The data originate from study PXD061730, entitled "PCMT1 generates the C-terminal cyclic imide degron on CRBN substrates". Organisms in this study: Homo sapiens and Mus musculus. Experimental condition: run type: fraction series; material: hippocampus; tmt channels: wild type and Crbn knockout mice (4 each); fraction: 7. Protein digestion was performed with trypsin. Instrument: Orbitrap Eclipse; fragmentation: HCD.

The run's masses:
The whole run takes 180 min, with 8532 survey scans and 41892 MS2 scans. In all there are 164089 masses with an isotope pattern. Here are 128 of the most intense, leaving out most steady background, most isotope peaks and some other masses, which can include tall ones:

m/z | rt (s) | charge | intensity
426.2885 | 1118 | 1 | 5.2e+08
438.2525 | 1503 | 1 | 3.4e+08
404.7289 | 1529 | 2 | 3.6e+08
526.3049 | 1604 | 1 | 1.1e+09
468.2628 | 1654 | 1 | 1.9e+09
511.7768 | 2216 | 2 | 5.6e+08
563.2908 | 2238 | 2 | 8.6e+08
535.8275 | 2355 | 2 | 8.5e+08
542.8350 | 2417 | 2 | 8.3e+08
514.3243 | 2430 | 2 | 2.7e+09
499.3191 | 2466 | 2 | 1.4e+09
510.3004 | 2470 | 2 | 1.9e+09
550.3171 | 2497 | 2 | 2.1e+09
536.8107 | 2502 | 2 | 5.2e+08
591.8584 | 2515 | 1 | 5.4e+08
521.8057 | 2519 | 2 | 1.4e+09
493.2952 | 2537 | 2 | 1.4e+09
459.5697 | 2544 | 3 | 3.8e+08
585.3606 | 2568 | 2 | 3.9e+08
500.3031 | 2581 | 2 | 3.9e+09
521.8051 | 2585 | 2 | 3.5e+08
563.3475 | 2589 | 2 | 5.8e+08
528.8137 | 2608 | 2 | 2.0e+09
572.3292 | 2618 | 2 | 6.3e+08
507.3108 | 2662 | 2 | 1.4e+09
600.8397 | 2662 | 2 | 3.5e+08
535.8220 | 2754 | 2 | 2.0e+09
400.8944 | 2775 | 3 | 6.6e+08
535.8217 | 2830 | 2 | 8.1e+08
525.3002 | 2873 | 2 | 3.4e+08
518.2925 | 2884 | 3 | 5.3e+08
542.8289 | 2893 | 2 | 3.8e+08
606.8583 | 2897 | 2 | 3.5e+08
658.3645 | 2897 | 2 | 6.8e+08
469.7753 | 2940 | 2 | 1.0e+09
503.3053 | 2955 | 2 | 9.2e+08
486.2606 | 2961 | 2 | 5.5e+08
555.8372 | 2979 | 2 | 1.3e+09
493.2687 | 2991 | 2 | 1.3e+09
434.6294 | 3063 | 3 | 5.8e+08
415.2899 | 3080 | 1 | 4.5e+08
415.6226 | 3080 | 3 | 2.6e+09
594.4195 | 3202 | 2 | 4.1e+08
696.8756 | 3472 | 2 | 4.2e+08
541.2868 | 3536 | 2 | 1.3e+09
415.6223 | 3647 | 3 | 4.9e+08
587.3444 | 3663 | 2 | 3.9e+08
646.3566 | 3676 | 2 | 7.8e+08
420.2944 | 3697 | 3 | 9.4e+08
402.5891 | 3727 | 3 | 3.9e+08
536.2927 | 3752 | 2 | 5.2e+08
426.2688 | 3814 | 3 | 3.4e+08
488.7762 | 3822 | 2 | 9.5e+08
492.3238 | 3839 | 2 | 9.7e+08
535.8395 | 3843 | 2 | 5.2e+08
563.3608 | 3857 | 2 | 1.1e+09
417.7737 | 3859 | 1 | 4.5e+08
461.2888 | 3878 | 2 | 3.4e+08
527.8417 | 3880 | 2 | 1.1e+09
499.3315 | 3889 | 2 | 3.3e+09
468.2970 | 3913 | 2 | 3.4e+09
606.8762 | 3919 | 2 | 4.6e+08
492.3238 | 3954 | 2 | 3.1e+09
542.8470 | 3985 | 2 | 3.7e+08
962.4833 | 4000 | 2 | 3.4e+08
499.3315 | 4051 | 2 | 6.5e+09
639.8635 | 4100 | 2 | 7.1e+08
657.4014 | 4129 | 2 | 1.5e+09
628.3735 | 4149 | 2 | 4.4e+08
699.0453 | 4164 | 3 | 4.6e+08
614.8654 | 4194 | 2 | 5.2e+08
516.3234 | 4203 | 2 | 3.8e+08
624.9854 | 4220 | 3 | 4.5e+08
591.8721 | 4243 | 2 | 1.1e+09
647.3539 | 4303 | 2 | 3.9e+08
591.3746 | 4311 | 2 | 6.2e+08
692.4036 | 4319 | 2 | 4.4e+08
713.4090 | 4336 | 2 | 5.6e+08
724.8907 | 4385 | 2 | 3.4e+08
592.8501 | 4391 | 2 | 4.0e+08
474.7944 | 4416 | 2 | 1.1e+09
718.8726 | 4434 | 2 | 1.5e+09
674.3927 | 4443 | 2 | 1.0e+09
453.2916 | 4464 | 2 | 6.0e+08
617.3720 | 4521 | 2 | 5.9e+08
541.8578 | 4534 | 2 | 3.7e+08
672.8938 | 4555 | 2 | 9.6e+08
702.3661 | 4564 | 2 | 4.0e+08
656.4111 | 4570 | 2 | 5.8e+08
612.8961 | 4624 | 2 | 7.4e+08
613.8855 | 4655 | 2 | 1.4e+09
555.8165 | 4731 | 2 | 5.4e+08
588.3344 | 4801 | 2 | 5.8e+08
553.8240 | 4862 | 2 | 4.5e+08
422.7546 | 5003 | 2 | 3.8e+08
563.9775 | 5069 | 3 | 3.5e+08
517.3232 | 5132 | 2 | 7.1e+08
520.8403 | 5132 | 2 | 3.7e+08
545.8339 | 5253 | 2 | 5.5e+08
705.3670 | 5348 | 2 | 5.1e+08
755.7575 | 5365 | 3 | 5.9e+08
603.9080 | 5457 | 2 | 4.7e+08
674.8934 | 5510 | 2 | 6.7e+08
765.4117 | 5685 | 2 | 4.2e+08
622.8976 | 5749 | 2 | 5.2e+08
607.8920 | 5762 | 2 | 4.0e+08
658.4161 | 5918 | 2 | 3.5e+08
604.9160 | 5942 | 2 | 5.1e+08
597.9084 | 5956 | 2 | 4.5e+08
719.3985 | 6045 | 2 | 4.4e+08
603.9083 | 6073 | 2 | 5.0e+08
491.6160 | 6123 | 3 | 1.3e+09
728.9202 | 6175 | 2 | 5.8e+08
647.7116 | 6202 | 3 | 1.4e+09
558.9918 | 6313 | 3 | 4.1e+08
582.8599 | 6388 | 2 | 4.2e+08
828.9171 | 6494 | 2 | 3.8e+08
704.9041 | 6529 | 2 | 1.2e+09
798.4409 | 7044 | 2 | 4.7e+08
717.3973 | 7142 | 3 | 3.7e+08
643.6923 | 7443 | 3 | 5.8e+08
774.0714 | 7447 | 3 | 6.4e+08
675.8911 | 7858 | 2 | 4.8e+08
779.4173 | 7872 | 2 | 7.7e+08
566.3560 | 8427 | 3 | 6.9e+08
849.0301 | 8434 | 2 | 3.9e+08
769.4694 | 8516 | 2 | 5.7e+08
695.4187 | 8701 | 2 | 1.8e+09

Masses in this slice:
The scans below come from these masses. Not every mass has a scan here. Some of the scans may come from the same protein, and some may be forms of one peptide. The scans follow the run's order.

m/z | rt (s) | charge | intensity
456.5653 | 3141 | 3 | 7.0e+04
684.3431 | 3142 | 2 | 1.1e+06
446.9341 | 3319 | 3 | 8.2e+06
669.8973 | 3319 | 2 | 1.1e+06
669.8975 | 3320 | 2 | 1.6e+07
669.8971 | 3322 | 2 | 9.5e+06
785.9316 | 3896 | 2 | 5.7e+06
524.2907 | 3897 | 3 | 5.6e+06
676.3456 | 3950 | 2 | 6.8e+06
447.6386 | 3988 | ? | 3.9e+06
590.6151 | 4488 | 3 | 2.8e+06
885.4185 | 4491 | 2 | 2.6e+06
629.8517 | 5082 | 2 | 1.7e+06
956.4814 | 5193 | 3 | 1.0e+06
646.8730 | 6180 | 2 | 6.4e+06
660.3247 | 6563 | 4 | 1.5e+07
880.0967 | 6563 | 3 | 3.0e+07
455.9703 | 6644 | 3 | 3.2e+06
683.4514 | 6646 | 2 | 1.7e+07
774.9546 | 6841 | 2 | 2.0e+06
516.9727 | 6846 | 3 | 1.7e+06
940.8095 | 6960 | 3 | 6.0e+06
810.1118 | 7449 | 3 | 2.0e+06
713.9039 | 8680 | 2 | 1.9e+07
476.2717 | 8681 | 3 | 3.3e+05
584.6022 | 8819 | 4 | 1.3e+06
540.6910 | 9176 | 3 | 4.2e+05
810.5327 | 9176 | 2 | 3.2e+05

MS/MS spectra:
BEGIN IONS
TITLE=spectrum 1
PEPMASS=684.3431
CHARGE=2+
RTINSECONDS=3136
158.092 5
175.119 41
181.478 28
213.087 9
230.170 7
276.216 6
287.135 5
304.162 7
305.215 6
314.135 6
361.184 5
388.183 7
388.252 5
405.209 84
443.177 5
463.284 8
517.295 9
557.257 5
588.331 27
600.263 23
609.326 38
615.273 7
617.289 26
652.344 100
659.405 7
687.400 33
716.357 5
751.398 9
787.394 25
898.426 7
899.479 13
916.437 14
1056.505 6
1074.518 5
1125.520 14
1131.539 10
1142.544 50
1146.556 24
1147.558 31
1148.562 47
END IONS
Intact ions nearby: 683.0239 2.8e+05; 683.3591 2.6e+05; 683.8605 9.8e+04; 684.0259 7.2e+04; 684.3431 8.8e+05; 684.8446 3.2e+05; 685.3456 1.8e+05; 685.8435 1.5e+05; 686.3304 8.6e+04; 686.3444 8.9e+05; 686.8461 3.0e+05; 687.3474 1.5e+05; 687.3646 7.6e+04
ID: (+304.21)-M(+15.99)EAVPDTER
How sure: 99%
Other contenders: none
Peak assignments:
m/z 175.119: y1 +R
m/z 304.162: y2 +E
m/z 405.209: y3 +T
m/z 617.289: y5 +PD
m/z 716.357: y6 +V
m/z 787.394: y7 +A
m/z 916.437: y8 +E
m/z 751.398: b4
m/z 158.092: y1-NH3
m/z 287.135: y2-NH3
m/z 388.183: y3-NH3
m/z 600.263: y5-NH3
m/z 898.426: y8-H2O
m/z 517.295: b2-CH4SO
m/z 588.331: b3-CH4SO
m/z 687.400: b4-CH4SO
m/z 899.479: b6-CH4SO
m/z 652.344: p-CH4SO++
m/z 314.135: internal-PDT
m/z 443.177: internal-PDTE
m/z 305.215: whole tag

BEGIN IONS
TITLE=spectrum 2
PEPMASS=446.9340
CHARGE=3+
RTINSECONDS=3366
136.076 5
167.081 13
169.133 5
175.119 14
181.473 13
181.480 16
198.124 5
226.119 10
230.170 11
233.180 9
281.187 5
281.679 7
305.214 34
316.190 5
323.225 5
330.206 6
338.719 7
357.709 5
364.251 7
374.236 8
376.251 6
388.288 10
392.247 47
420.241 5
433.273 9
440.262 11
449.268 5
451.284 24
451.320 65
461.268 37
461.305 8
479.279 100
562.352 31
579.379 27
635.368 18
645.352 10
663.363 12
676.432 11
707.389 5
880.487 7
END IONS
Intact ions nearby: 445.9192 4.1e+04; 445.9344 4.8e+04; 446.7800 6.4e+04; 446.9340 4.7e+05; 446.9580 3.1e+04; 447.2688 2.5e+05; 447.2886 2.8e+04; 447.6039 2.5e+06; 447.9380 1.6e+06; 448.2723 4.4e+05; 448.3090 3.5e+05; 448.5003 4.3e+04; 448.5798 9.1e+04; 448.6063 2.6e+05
ID: (+304.21)-SSPSPQK(+304.21)
How sure: 95%
Other contenders: none
Peak assignments:
m/z 451.320: y1 +K(+304.21)
m/z 579.379: y2 +Q
m/z 676.432: y3 +P
m/z 338.719: y3++
m/z 392.247: b1 +(+304.21)-S
m/z 479.279: b2 +S
m/z 663.363: b4 +PS
m/z 562.352: y2-NH3
m/z 281.679: y2-NH3++
m/z 330.206: y3-NH3++
m/z 461.268: b2-H2O
m/z 645.352: b4-H2O
m/z 364.251: a1
m/z 451.284: a2
m/z 635.368: a4
m/z 198.124: internal-PQ-CO
m/z 226.119: internal-PQ
m/z 305.214: whole tag

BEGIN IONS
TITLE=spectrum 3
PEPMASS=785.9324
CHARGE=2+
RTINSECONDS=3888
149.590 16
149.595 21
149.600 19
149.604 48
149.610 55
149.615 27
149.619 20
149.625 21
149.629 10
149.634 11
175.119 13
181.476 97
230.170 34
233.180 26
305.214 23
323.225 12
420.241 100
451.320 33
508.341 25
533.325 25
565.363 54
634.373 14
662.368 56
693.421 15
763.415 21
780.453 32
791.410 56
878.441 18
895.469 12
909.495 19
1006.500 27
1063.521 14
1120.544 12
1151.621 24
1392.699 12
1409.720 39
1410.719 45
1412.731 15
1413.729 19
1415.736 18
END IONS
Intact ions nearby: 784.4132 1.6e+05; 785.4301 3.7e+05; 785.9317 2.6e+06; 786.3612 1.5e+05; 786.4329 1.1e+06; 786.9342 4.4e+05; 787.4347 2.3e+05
ID: (+304.21)-DLEESQGGK(+304.21)
How sure: 99%
Other contenders: none
Peak assignments:
m/z 451.320: y1 +K(+304.21)
m/z 508.341: y2 +G
m/z 565.363: y3 +G
m/z 693.421: y4 +Q
m/z 780.453: y5 +S
m/z 909.495: y6 +E
m/z 1151.621: y8 +LE
m/z 420.241: b1 +(+304.21)-D
m/z 533.325: b2 +L
m/z 662.368: b3 +E
m/z 791.410: b4 +E
m/z 878.441: b5 +S
m/z 1006.500: b6 +Q
m/z 1063.521: b7 +G
m/z 1120.544: b8 +G
m/z 634.373: a3
m/z 763.415: a4
m/z 305.214: whole tag

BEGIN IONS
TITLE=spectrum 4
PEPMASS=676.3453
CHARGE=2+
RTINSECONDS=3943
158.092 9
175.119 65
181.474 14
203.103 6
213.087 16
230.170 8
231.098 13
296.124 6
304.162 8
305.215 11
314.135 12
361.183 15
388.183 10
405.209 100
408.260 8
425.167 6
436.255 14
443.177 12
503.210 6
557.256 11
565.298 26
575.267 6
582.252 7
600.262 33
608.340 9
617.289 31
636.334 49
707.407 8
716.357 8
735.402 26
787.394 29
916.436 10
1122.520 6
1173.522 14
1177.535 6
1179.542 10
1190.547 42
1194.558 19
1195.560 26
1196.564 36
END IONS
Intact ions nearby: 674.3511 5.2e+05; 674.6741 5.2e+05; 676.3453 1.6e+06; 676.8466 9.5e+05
Relative to scan 1, the neutral mass is about 16.00 Da lighter. Recurring here: that scan's y1, y2, y3, y5, y6, y7 and y8. Shifted by that mass: scan 1's b4 to 735.402.
ID: (+304.21)-MEAVPDTER
How sure: 99%
Other contenders: none
Peak assignments:
m/z 175.119: y1 +R
m/z 304.162: y2 +E
m/z 405.209: y3 +T
m/z 617.289: y5 +PD
m/z 716.357: y6 +V
m/z 787.394: y7 +A
m/z 916.436: y8 +E
m/z 436.255: b1 +(+304.21)-M
m/z 565.298: b2 +E
m/z 636.334: b3 +A
m/z 735.402: b4 +V
m/z 158.092: y1-NH3
m/z 388.183: y3-NH3
m/z 503.210: y4-NH3
m/z 600.262: y5-NH3
m/z 408.260: a1
m/z 608.340: a3
m/z 707.407: a4
m/z 203.103: internal-TE-CO
m/z 213.087: internal-PD
m/z 231.098: internal-TE
m/z 296.124: internal-PDT-H2O
m/z 314.135: internal-PDT
m/z 443.177: internal-PDTE
m/z 305.215: whole tag

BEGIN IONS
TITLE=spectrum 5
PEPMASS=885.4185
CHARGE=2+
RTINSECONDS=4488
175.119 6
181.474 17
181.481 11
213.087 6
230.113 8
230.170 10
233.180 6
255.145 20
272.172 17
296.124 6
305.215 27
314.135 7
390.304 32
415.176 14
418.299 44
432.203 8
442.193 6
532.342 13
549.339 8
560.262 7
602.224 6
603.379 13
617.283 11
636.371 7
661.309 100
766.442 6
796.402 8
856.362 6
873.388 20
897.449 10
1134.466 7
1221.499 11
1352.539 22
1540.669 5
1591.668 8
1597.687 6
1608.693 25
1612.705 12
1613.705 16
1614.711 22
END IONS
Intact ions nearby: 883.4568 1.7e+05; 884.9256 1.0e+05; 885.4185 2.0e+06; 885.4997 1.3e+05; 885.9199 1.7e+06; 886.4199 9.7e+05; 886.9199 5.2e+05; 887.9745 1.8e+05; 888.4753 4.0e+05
ID: (+304.21)-IMSC(+57.02)TPDTQC(+57.02)PR
How sure: 99%
Other contenders: none
Peak assignments:
m/z 175.119: y1 +R
m/z 272.172: y2 +P
m/z 432.203: y3 +C(+57.02)
m/z 560.262: y4 +Q
m/z 661.309: y5 +T
m/z 873.388: y7 +PD
m/z 1134.466: y9 +C(+57.02)T
m/z 1221.499: y10 +S
m/z 1352.539: y11 +M
m/z 418.299: b1 +(+304.21)-I
m/z 549.339: b2 +M
m/z 636.371: b3 +S
m/z 796.402: b4 +C(+57.02)
m/z 897.449: b5 +T
m/z 255.145: y2-NH3
m/z 415.176: y3-NH3
m/z 856.362: y7-NH3
m/z 390.304: a1
m/z 213.087: internal-PD
m/z 230.113: internal-TQ
m/z 296.124: internal-TPD-H2O
m/z 314.135: internal-TPD
m/z 442.193: internal-PDTQ
m/z 602.224: internal-PDTQC(+57.02)
m/z 305.215: whole tag

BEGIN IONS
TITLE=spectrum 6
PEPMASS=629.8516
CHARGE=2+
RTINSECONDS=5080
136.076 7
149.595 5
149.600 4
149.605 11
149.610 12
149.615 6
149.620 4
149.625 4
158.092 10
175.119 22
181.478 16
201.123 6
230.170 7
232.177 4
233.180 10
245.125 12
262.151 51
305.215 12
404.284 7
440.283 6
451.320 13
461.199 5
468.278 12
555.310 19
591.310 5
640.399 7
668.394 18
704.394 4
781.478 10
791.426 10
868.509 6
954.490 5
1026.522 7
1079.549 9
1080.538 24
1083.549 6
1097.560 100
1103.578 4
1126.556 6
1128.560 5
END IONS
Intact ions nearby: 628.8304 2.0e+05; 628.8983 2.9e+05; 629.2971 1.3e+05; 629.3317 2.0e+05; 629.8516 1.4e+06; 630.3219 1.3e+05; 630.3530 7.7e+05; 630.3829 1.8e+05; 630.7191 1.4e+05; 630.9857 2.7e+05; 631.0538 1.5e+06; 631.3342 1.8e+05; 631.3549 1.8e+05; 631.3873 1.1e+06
ID: (+304.21)-YSILSESR
How sure: 99%
Other contenders: none
Peak assignments:
m/z 175.119: y1 +R
m/z 262.151: y2 +S
m/z 591.310: y5 +LSE
m/z 704.394: y6 +I
m/z 791.426: y7 +S
m/z 468.278: b1 +(+304.21)-Y
m/z 555.310: b2 +S
m/z 668.394: b3 +I
m/z 781.478: b4 +L
m/z 868.509: b5 +S
m/z 158.092: y1-NH3
m/z 245.125: y2-NH3
m/z 461.199: y4-NH3
m/z 440.283: a1
m/z 640.399: a3
m/z 201.123: internal-SI
m/z 136.076: imm(Y)
m/z 305.215: whole tag

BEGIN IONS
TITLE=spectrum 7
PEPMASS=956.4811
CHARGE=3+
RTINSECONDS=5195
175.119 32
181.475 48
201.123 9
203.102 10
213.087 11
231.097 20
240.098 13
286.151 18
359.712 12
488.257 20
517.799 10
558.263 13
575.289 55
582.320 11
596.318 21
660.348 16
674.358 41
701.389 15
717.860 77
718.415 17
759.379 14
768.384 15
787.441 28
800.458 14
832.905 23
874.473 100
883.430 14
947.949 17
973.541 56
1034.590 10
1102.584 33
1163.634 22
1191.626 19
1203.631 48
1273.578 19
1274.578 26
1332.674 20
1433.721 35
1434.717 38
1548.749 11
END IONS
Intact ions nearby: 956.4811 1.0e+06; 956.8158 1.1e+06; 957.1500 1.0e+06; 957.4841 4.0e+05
ID: (+304.21)-RQEVSGTEQDTETEVSLVSGQQR
How sure: 99%
Other contenders: none
Peak assignments:
m/z 175.119: y1 +R
m/z 488.257: y4 +GQQ
m/z 575.289: y5 +S
m/z 674.358: y6 +V
m/z 787.441: y7 +L
m/z 874.473: y8 +S
m/z 973.541: y9 +V
m/z 1102.584: y10 +E
m/z 1203.631: y11 +T
m/z 1332.674: y12 +E
m/z 1433.721: y13 +T
m/z 1548.749: y14 +D
m/z 718.415: b3 +(+304.21)-RQE
m/z 359.712: b3++
m/z 1191.626: b8
m/z 596.318: b8++
m/z 660.348: b9++ +Q
m/z 1434.717: b10 +D
m/z 717.860: b10++
m/z 768.384: b11++ +T
m/z 832.905: b12++ +E
m/z 883.430: b13++ +T
m/z 947.949: b14++ +E
m/z 286.151: y2-NH3
m/z 558.263: y5-NH3
m/z 701.389: b3-NH3
m/z 800.458: b4-NH3
m/z 759.379: b11-H2O++
m/z 1163.634: a8
m/z 201.123: internal-SL
m/z 203.102: internal-TE-CO
m/z 213.087: internal-TE-H2O
m/z 231.097: internal-TE

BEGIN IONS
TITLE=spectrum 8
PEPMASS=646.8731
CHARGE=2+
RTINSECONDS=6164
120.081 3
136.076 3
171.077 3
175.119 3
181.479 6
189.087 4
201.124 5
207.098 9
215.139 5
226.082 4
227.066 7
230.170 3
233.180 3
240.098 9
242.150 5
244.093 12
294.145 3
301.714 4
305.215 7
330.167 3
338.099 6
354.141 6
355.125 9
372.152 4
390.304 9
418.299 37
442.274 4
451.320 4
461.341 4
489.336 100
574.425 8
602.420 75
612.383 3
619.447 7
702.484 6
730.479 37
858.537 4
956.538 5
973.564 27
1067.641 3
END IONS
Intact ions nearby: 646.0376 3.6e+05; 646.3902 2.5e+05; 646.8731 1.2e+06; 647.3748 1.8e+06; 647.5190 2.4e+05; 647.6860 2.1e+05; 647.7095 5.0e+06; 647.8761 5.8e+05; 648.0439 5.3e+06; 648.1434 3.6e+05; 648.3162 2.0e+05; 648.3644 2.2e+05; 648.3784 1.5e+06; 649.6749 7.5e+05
ID: (+304.21)-LALQQDLTS
How sure: 99%
Other contenders: none
Peak assignments:
m/z 207.098: y2 +TS
m/z 418.299: b1 +(+304.21)-L
m/z 489.336: b2 +A
m/z 602.420: b3 +L
m/z 730.479: b4 +Q
m/z 858.537: b5 +Q
m/z 973.564: b6 +D
m/z 189.087: y2-H2O
m/z 956.538: b6-NH3
m/z 390.304: a1
m/z 461.341: a2
m/z 574.425: a3
m/z 702.484: a4
m/z 215.139: internal-LT
m/z 242.150: internal-LQ
m/z 244.093: internal-QD
m/z 330.167: internal-DLT
m/z 372.152: internal-QQD
m/z 305.215: whole tag

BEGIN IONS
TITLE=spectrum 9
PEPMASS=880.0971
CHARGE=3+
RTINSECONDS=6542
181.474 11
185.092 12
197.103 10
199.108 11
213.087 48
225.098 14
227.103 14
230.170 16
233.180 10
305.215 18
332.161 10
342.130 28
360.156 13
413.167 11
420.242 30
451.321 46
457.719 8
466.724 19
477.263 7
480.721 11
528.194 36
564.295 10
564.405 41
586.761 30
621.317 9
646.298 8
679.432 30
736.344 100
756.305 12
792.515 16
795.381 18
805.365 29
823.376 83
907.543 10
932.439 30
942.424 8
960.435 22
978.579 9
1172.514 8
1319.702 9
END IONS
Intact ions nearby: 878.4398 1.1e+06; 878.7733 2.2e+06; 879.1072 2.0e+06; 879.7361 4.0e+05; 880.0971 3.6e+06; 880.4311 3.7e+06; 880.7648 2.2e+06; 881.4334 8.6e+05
ID: (+304.21)-DGSGDSHPDFPEDADIDLK(+304.21)
How sure: 99%
Other contenders: none
Peak assignments:
m/z 451.321: y1 +K(+304.21)
m/z 564.405: y2 +L
m/z 679.432: y3 +D
m/z 792.515: y4 +I
m/z 907.543: y5 +D
m/z 978.579: y6 +A
m/z 1319.702: y9 +PED
m/z 420.242: b1 +(+304.21)-D
m/z 477.263: b2 +G
m/z 564.295: b3 +S
m/z 621.317: b4 +G
m/z 736.344: b5 +D
m/z 823.376: b6 +S
m/z 960.435: b7 +H
m/z 480.721: b7++
m/z 1172.514: b9 +PD
m/z 586.761: b9++
m/z 805.365: b6-H2O
m/z 942.424: b7-H2O
m/z 795.381: a6
m/z 932.439: a7
m/z 185.092: internal-PD-CO
m/z 197.103: internal-SH-CO
m/z 199.108: internal-PE-CO
m/z 213.087: internal-PD
m/z 225.098: internal-SH
m/z 227.103: internal-PE
m/z 342.130: internal-PED
m/z 360.156: internal-PDF
m/z 413.167: internal-PEDA
m/z 528.194: internal-PEDAD
m/z 305.215: whole tag

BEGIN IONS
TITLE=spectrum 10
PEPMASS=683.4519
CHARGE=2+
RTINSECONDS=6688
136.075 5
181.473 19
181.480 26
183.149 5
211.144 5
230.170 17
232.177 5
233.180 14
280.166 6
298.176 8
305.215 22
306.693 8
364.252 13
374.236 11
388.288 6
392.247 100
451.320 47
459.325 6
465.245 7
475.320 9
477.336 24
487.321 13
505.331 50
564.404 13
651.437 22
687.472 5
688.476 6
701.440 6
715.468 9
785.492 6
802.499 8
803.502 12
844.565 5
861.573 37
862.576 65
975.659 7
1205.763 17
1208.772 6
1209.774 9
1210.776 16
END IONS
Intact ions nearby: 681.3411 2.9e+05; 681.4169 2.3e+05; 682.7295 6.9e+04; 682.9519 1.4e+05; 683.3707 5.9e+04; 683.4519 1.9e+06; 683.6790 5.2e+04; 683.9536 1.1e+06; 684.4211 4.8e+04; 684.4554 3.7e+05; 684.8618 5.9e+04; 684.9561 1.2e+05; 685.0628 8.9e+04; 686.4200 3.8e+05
ID: (+304.21)-SIPLSIK(+304.21)
How sure: 95%
Other contenders: none
Peak assignments:
m/z 451.320: y1 +K(+304.21)
m/z 564.404: y2 +I
m/z 651.437: y3 +S
m/z 861.573: y5 +PL
m/z 392.247: b1 +(+304.21)-S
m/z 505.331: b2 +I
m/z 715.468: b4 +PL
m/z 802.499: b5 +S
m/z 487.321: b2-H2O
m/z 364.252: a1
m/z 477.336: a2
m/z 687.472: a4
m/z 183.149: internal-IP-CO
m/z 211.144: internal-IP
m/z 280.166: internal-PLS-H2O
m/z 298.176: internal-PLS
m/z 305.215: whole tag

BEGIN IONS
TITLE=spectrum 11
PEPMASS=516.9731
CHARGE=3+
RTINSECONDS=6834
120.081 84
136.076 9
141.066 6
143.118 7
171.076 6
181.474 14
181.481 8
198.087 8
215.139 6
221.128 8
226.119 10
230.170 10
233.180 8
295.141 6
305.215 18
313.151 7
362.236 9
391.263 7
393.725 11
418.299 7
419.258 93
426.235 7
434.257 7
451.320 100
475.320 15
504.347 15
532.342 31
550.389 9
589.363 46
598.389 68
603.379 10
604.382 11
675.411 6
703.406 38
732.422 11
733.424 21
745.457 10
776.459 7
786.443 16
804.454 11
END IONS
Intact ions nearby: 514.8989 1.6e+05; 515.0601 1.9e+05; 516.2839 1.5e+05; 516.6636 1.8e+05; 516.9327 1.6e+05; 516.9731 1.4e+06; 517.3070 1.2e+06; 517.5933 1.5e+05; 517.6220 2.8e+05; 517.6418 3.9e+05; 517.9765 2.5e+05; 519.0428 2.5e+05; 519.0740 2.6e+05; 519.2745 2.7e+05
ID: (+304.21)-NIGNTFFK(+304.21)
How sure: 99%
Other contenders: none
Peak assignments:
m/z 451.320: y1 +K(+304.21)
m/z 598.389: y2 +F
m/z 745.457: y3 +F
m/z 419.258: b1 +(+304.21)-N
m/z 532.342: b2 +I
m/z 589.363: b3 +G
m/z 703.406: b4 +N
m/z 804.454: b5 +T
m/z 786.443: b5-H2O
m/z 391.263: a1
m/z 504.347: a2
m/z 675.411: a4
m/z 776.459: a5
m/z 120.081: imm(F)
m/z 305.215: whole tag

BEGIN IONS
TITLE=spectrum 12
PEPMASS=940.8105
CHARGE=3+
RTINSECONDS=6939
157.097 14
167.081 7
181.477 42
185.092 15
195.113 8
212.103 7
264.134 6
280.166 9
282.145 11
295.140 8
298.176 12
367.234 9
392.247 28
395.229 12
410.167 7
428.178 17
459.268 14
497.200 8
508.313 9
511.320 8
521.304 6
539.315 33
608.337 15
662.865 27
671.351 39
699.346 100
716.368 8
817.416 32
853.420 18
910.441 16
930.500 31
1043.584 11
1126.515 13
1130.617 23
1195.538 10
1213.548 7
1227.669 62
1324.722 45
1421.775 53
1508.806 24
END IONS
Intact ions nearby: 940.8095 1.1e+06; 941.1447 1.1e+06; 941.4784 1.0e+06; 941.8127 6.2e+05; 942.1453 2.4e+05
ID: (+304.21)-SFC(+57.02)PGGTDSVSPPPSIITQENLGR
How sure: 99%
Other contenders: none
Peak assignments:
m/z 459.268: y4
m/z 716.368: y6 +QE
m/z 817.416: y7 +T
m/z 930.500: y8 +I
m/z 1043.584: y9 +I
m/z 1130.617: y10 +S
m/z 1227.669: y11 +P
m/z 1324.722: y12 +P
m/z 662.865: y12++
m/z 1421.775: y13 +P
m/z 1508.806: y14 +S
m/z 392.247: b1 +(+304.21)-S
m/z 539.315: b2 +F
m/z 699.346: b3 +C(+57.02)
m/z 853.420: b5 +PG
m/z 910.441: b6 +G
m/z 1126.515: b8 +TD
m/z 1213.548: b9 +S
m/z 521.304: b2-H2O
m/z 1195.538: b9-H2O
m/z 511.320: a2
m/z 671.351: a3
m/z 157.097: internal-SP-CO
m/z 167.081: internal-SP-H2O
m/z 185.092: internal-SP
m/z 195.113: internal-PP
m/z 212.103: internal-PGG
m/z 264.134: internal-SPP-H2O
m/z 280.166: internal-PSI-H2O
m/z 282.145: internal-SPP
m/z 298.176: internal-PSI
m/z 395.229: internal-PPSI
m/z 428.178: internal-PGGTD
m/z 508.313: internal-PPSII

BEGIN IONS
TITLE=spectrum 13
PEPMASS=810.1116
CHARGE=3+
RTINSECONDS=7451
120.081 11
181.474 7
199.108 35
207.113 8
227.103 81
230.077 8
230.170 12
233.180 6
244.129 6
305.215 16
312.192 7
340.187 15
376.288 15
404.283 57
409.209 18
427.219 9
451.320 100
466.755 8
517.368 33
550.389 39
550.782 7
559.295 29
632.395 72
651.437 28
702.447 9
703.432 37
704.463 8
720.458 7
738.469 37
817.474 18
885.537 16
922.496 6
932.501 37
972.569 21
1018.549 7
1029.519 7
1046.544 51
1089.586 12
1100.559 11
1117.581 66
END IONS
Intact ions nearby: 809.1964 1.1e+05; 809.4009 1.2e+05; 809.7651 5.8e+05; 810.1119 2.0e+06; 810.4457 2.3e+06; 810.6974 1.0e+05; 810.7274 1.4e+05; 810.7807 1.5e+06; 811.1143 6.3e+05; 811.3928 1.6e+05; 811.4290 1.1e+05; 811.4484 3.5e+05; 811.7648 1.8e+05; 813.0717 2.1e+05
ID: (+304.21)-VLDANDNAPEISFSTVK(+304.21)
How sure: 99%
Other contenders: none
Peak assignments:
m/z 451.320: y1 +K(+304.21)
m/z 550.389: y2 +V
m/z 651.437: y3 +T
m/z 738.469: y4 +S
m/z 885.537: y5 +F
m/z 972.569: y6 +S
m/z 404.283: b1 +(+304.21)-V
m/z 517.368: b2 +L
m/z 632.395: b3 +D
m/z 703.432: b4 +A
m/z 817.474: b5 +N
m/z 932.501: b6 +D
m/z 1046.544: b7 +N
m/z 1117.581: b8 +A
m/z 720.458: y4-H2O
m/z 1029.519: b7-NH3
m/z 1100.559: b8-NH3
m/z 376.288: a1
m/z 1018.549: a7
m/z 1089.586: a8
m/z 199.108: internal-PE-CO
m/z 227.103: internal-PE
m/z 230.077: internal-ND
m/z 340.187: internal-PEI
m/z 427.219: internal-PEIS
m/z 120.081: imm(F)
m/z 305.215: whole tag

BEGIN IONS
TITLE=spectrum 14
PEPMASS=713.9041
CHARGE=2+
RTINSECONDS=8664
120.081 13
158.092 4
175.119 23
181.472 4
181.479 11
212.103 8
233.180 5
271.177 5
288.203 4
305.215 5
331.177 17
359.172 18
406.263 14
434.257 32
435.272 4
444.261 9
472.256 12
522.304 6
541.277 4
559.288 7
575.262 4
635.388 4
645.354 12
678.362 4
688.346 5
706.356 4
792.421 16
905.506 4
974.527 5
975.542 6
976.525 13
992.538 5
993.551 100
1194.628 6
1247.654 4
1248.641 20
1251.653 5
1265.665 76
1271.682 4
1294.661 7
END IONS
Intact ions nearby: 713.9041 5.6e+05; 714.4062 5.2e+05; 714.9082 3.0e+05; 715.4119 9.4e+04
ID: (+304.21)-EPGGFLSFLR
How sure: 99%
Other contenders: none
Peak assignments:
m/z 175.119: y1 +R
m/z 288.203: y2 +L
m/z 435.272: y3 +F
m/z 522.304: y4 +S
m/z 635.388: y5 +L
m/z 993.551: y9
m/z 434.257: b1 +(+304.21)-E
m/z 645.354: b4 +PGG
m/z 792.421: b5 +F
m/z 905.506: b6 +L
m/z 992.538: b7 +S
m/z 158.092: y1-NH3
m/z 271.177: y2-NH3
m/z 975.542: y9-H2O
m/z 976.525: y9-NH3
m/z 974.527: b7-H2O
m/z 406.263: a1
m/z 212.103: internal-PGG
m/z 359.172: internal-PGGF
m/z 472.256: internal-PGGFL
m/z 559.288: internal-PGGFLS
m/z 120.081: imm(F)
m/z 305.215: whole tag

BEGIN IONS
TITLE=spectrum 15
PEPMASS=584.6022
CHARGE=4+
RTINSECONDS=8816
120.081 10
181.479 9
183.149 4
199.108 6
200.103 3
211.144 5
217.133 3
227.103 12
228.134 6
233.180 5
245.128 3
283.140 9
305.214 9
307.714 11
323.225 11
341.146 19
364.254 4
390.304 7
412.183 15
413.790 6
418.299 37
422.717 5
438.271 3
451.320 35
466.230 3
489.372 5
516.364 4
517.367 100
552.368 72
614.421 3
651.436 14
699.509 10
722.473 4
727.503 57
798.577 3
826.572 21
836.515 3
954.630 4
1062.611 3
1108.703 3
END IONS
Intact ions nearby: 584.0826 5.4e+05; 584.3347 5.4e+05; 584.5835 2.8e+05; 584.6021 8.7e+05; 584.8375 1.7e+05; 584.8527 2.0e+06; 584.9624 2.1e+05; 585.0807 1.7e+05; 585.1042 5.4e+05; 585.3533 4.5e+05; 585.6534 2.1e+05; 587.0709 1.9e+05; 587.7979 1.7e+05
ID: (+304.21)-LVPLVQATFPENAVTK(+304.21)
How sure: 99%
Other contenders: none
Peak assignments:
m/z 451.320: y1 +K(+304.21)
m/z 552.368: y2 +T
m/z 651.436: y3 +V
m/z 722.473: y4 +A
m/z 836.515: y5 +N
m/z 1062.611: y7 +PE
m/z 418.299: b1 +(+304.21)-L
m/z 517.367: b2 +V
m/z 614.421: b3 +P
m/z 727.503: b4 +L
m/z 826.572: b5 +V
m/z 954.630: b6 +Q
m/z 1108.703: b8-H2O
m/z 390.304: a1
m/z 489.372: a2
m/z 699.509: a4
m/z 798.577: a5
m/z 183.149: internal-PL-CO
m/z 199.108: internal-PE-CO
m/z 200.103: internal-QA
m/z 211.144: internal-PL
m/z 217.133: internal-FP-CO
m/z 227.103: internal-PE
m/z 228.134: internal-VQ
m/z 245.128: internal-FP
m/z 341.146: internal-PEN
m/z 412.183: internal-PENA
m/z 438.271: internal-PLVQ
m/z 120.081: imm(F)
m/z 305.214: whole tag

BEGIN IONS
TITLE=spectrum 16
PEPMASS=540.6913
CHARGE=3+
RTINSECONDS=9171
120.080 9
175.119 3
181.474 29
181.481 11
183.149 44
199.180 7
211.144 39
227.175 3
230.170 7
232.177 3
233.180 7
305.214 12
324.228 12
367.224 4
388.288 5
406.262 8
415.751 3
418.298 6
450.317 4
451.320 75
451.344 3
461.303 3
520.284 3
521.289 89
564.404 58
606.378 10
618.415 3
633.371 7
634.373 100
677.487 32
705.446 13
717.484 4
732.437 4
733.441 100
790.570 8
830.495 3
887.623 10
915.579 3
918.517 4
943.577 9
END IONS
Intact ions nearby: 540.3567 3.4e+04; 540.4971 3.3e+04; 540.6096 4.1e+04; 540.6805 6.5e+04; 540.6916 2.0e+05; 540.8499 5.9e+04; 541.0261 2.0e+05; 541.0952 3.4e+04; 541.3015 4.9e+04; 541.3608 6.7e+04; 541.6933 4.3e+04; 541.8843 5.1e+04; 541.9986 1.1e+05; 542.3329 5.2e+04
ID: (+304.21)-TDLVPLLLK(+304.21)
How sure: 99%
Other contenders: none
Peak assignments:
m/z 451.320: y1 +K(+304.21)
m/z 564.404: y2 +L
m/z 677.487: y3 +L
m/z 790.570: y4 +L
m/z 887.623: y5 +P
m/z 406.262: b1 +(+304.21)-T
m/z 521.289: b2 +D
m/z 634.373: b3 +L
m/z 733.441: b4 +V
m/z 830.495: b5 +P
m/z 943.577: b6 +L
m/z 606.378: a3
m/z 705.446: a4
m/z 915.579: a6
m/z 183.149: internal-PL-CO
m/z 199.180: internal-LL-CO
m/z 211.144: internal-PL
m/z 227.175: internal-LL
m/z 324.228: internal-PLL
m/z 305.214: whole tag

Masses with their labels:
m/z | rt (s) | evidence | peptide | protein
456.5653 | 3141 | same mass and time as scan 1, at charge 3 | (+304.21)-M(+15.99)EAVPDTER | Ube2o
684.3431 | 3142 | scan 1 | (+304.21)-M(+15.99)EAVPDTER | Ube2o
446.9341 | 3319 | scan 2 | (+304.21)-SSPSPQK(+304.21) | Ap3d1 (or a close relative)
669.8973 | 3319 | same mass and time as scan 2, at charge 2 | (+304.21)-SSPSPQK(+304.21) | Ap3d1 (or a close relative)
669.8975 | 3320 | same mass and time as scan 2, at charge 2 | (+304.21)-SSPSPQK(+304.21) | Ap3d1 (or a close relative)
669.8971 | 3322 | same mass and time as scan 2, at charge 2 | (+304.21)-SSPSPQK(+304.21) | Ap3d1 (or a close relative)
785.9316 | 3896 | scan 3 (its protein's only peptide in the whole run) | (+304.21)-DLEESQGGK(+304.21) | Kazn (rests on one peptide)
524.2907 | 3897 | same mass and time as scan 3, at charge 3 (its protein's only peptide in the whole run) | (+304.21)-DLEESQGGK(+304.21) | Kazn (rests on one peptide)
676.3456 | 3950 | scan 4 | (+304.21)-MEAVPDTER | Ube2o
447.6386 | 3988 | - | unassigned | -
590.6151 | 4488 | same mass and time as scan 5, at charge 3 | (+304.21)-IMSC(+57.02)TPDTQC(+57.02)PR | Ube2o
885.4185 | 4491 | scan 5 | (+304.21)-IMSC(+57.02)TPDTQC(+57.02)PR | Ube2o
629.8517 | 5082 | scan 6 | (+304.21)-YSILSESR | Ank1
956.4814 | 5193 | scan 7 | (+304.21)-RQEVSGTEQDTETEVSLVSGQQR | Ank1
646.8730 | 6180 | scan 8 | (+304.21)-LALQQDLTS | Erlin2
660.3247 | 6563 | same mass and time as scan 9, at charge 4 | (+304.21)-DGSGDSHPDFPEDADIDLK(+304.21) | Ppid
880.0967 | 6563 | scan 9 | (+304.21)-DGSGDSHPDFPEDADIDLK(+304.21) | Ppid
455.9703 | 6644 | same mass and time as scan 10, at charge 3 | (+304.21)-SIPLSIK(+304.21) | Ube2o (or a close relative)
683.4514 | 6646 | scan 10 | (+304.21)-SIPLSIK(+304.21) | Ube2o (or a close relative)
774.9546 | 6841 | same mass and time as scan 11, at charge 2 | (+304.21)-NIGNTFFK(+304.21) | Ppid
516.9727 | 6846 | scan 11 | (+304.21)-NIGNTFFK(+304.21) | Ppid
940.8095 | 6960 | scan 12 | (+304.21)-SFC(+57.02)PGGTDSVSPPPSIITQENLGR | Ube2o
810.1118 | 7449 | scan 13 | (+304.21)-VLDANDNAPEISFSTVK(+304.21) | Pcdh10
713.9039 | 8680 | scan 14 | (+304.21)-EPGGFLSFLR | Ank1
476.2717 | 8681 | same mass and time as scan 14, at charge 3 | (+304.21)-EPGGFLSFLR | Ank1
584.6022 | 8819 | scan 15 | (+304.21)-LVPLVQATFPENAVTK(+304.21) | Ank1
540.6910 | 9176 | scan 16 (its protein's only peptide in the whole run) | (+304.21)-TDLVPLLLK(+304.21) | Ankrd27 (rests on one peptide)
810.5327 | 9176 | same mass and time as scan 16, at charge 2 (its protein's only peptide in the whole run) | (+304.21)-TDLVPLLLK(+304.21) | Ankrd27 (rests on one peptide)

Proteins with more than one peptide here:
- Scans 1, 4, 5, 10 and 12: 4 peptides of (E3-independent) E2 ubiquitin-conjugating enzyme UBE2O (Ube2o, Q6ZPJ3). These scans cover residues 307-330, 392-403, 510-516 and 876-884 of its 1288 residues. 1 of the peptides could also come from a close relative.
- Scans 6, 7, 14 and 15: 4 peptides of Ankyrin-1 (Ank1, Q02357). These scans cover residues 1083-1098, 1331-1340, 1382-1389 and 1645-1667 of its 1862 residues.
- Scans 9 and 11: 2 peptides of Peptidyl-prolyl cis-trans isomerase D (Ppid, Q9CR16). These scans cover residues 196-214 and 228-235 of its 370 residues.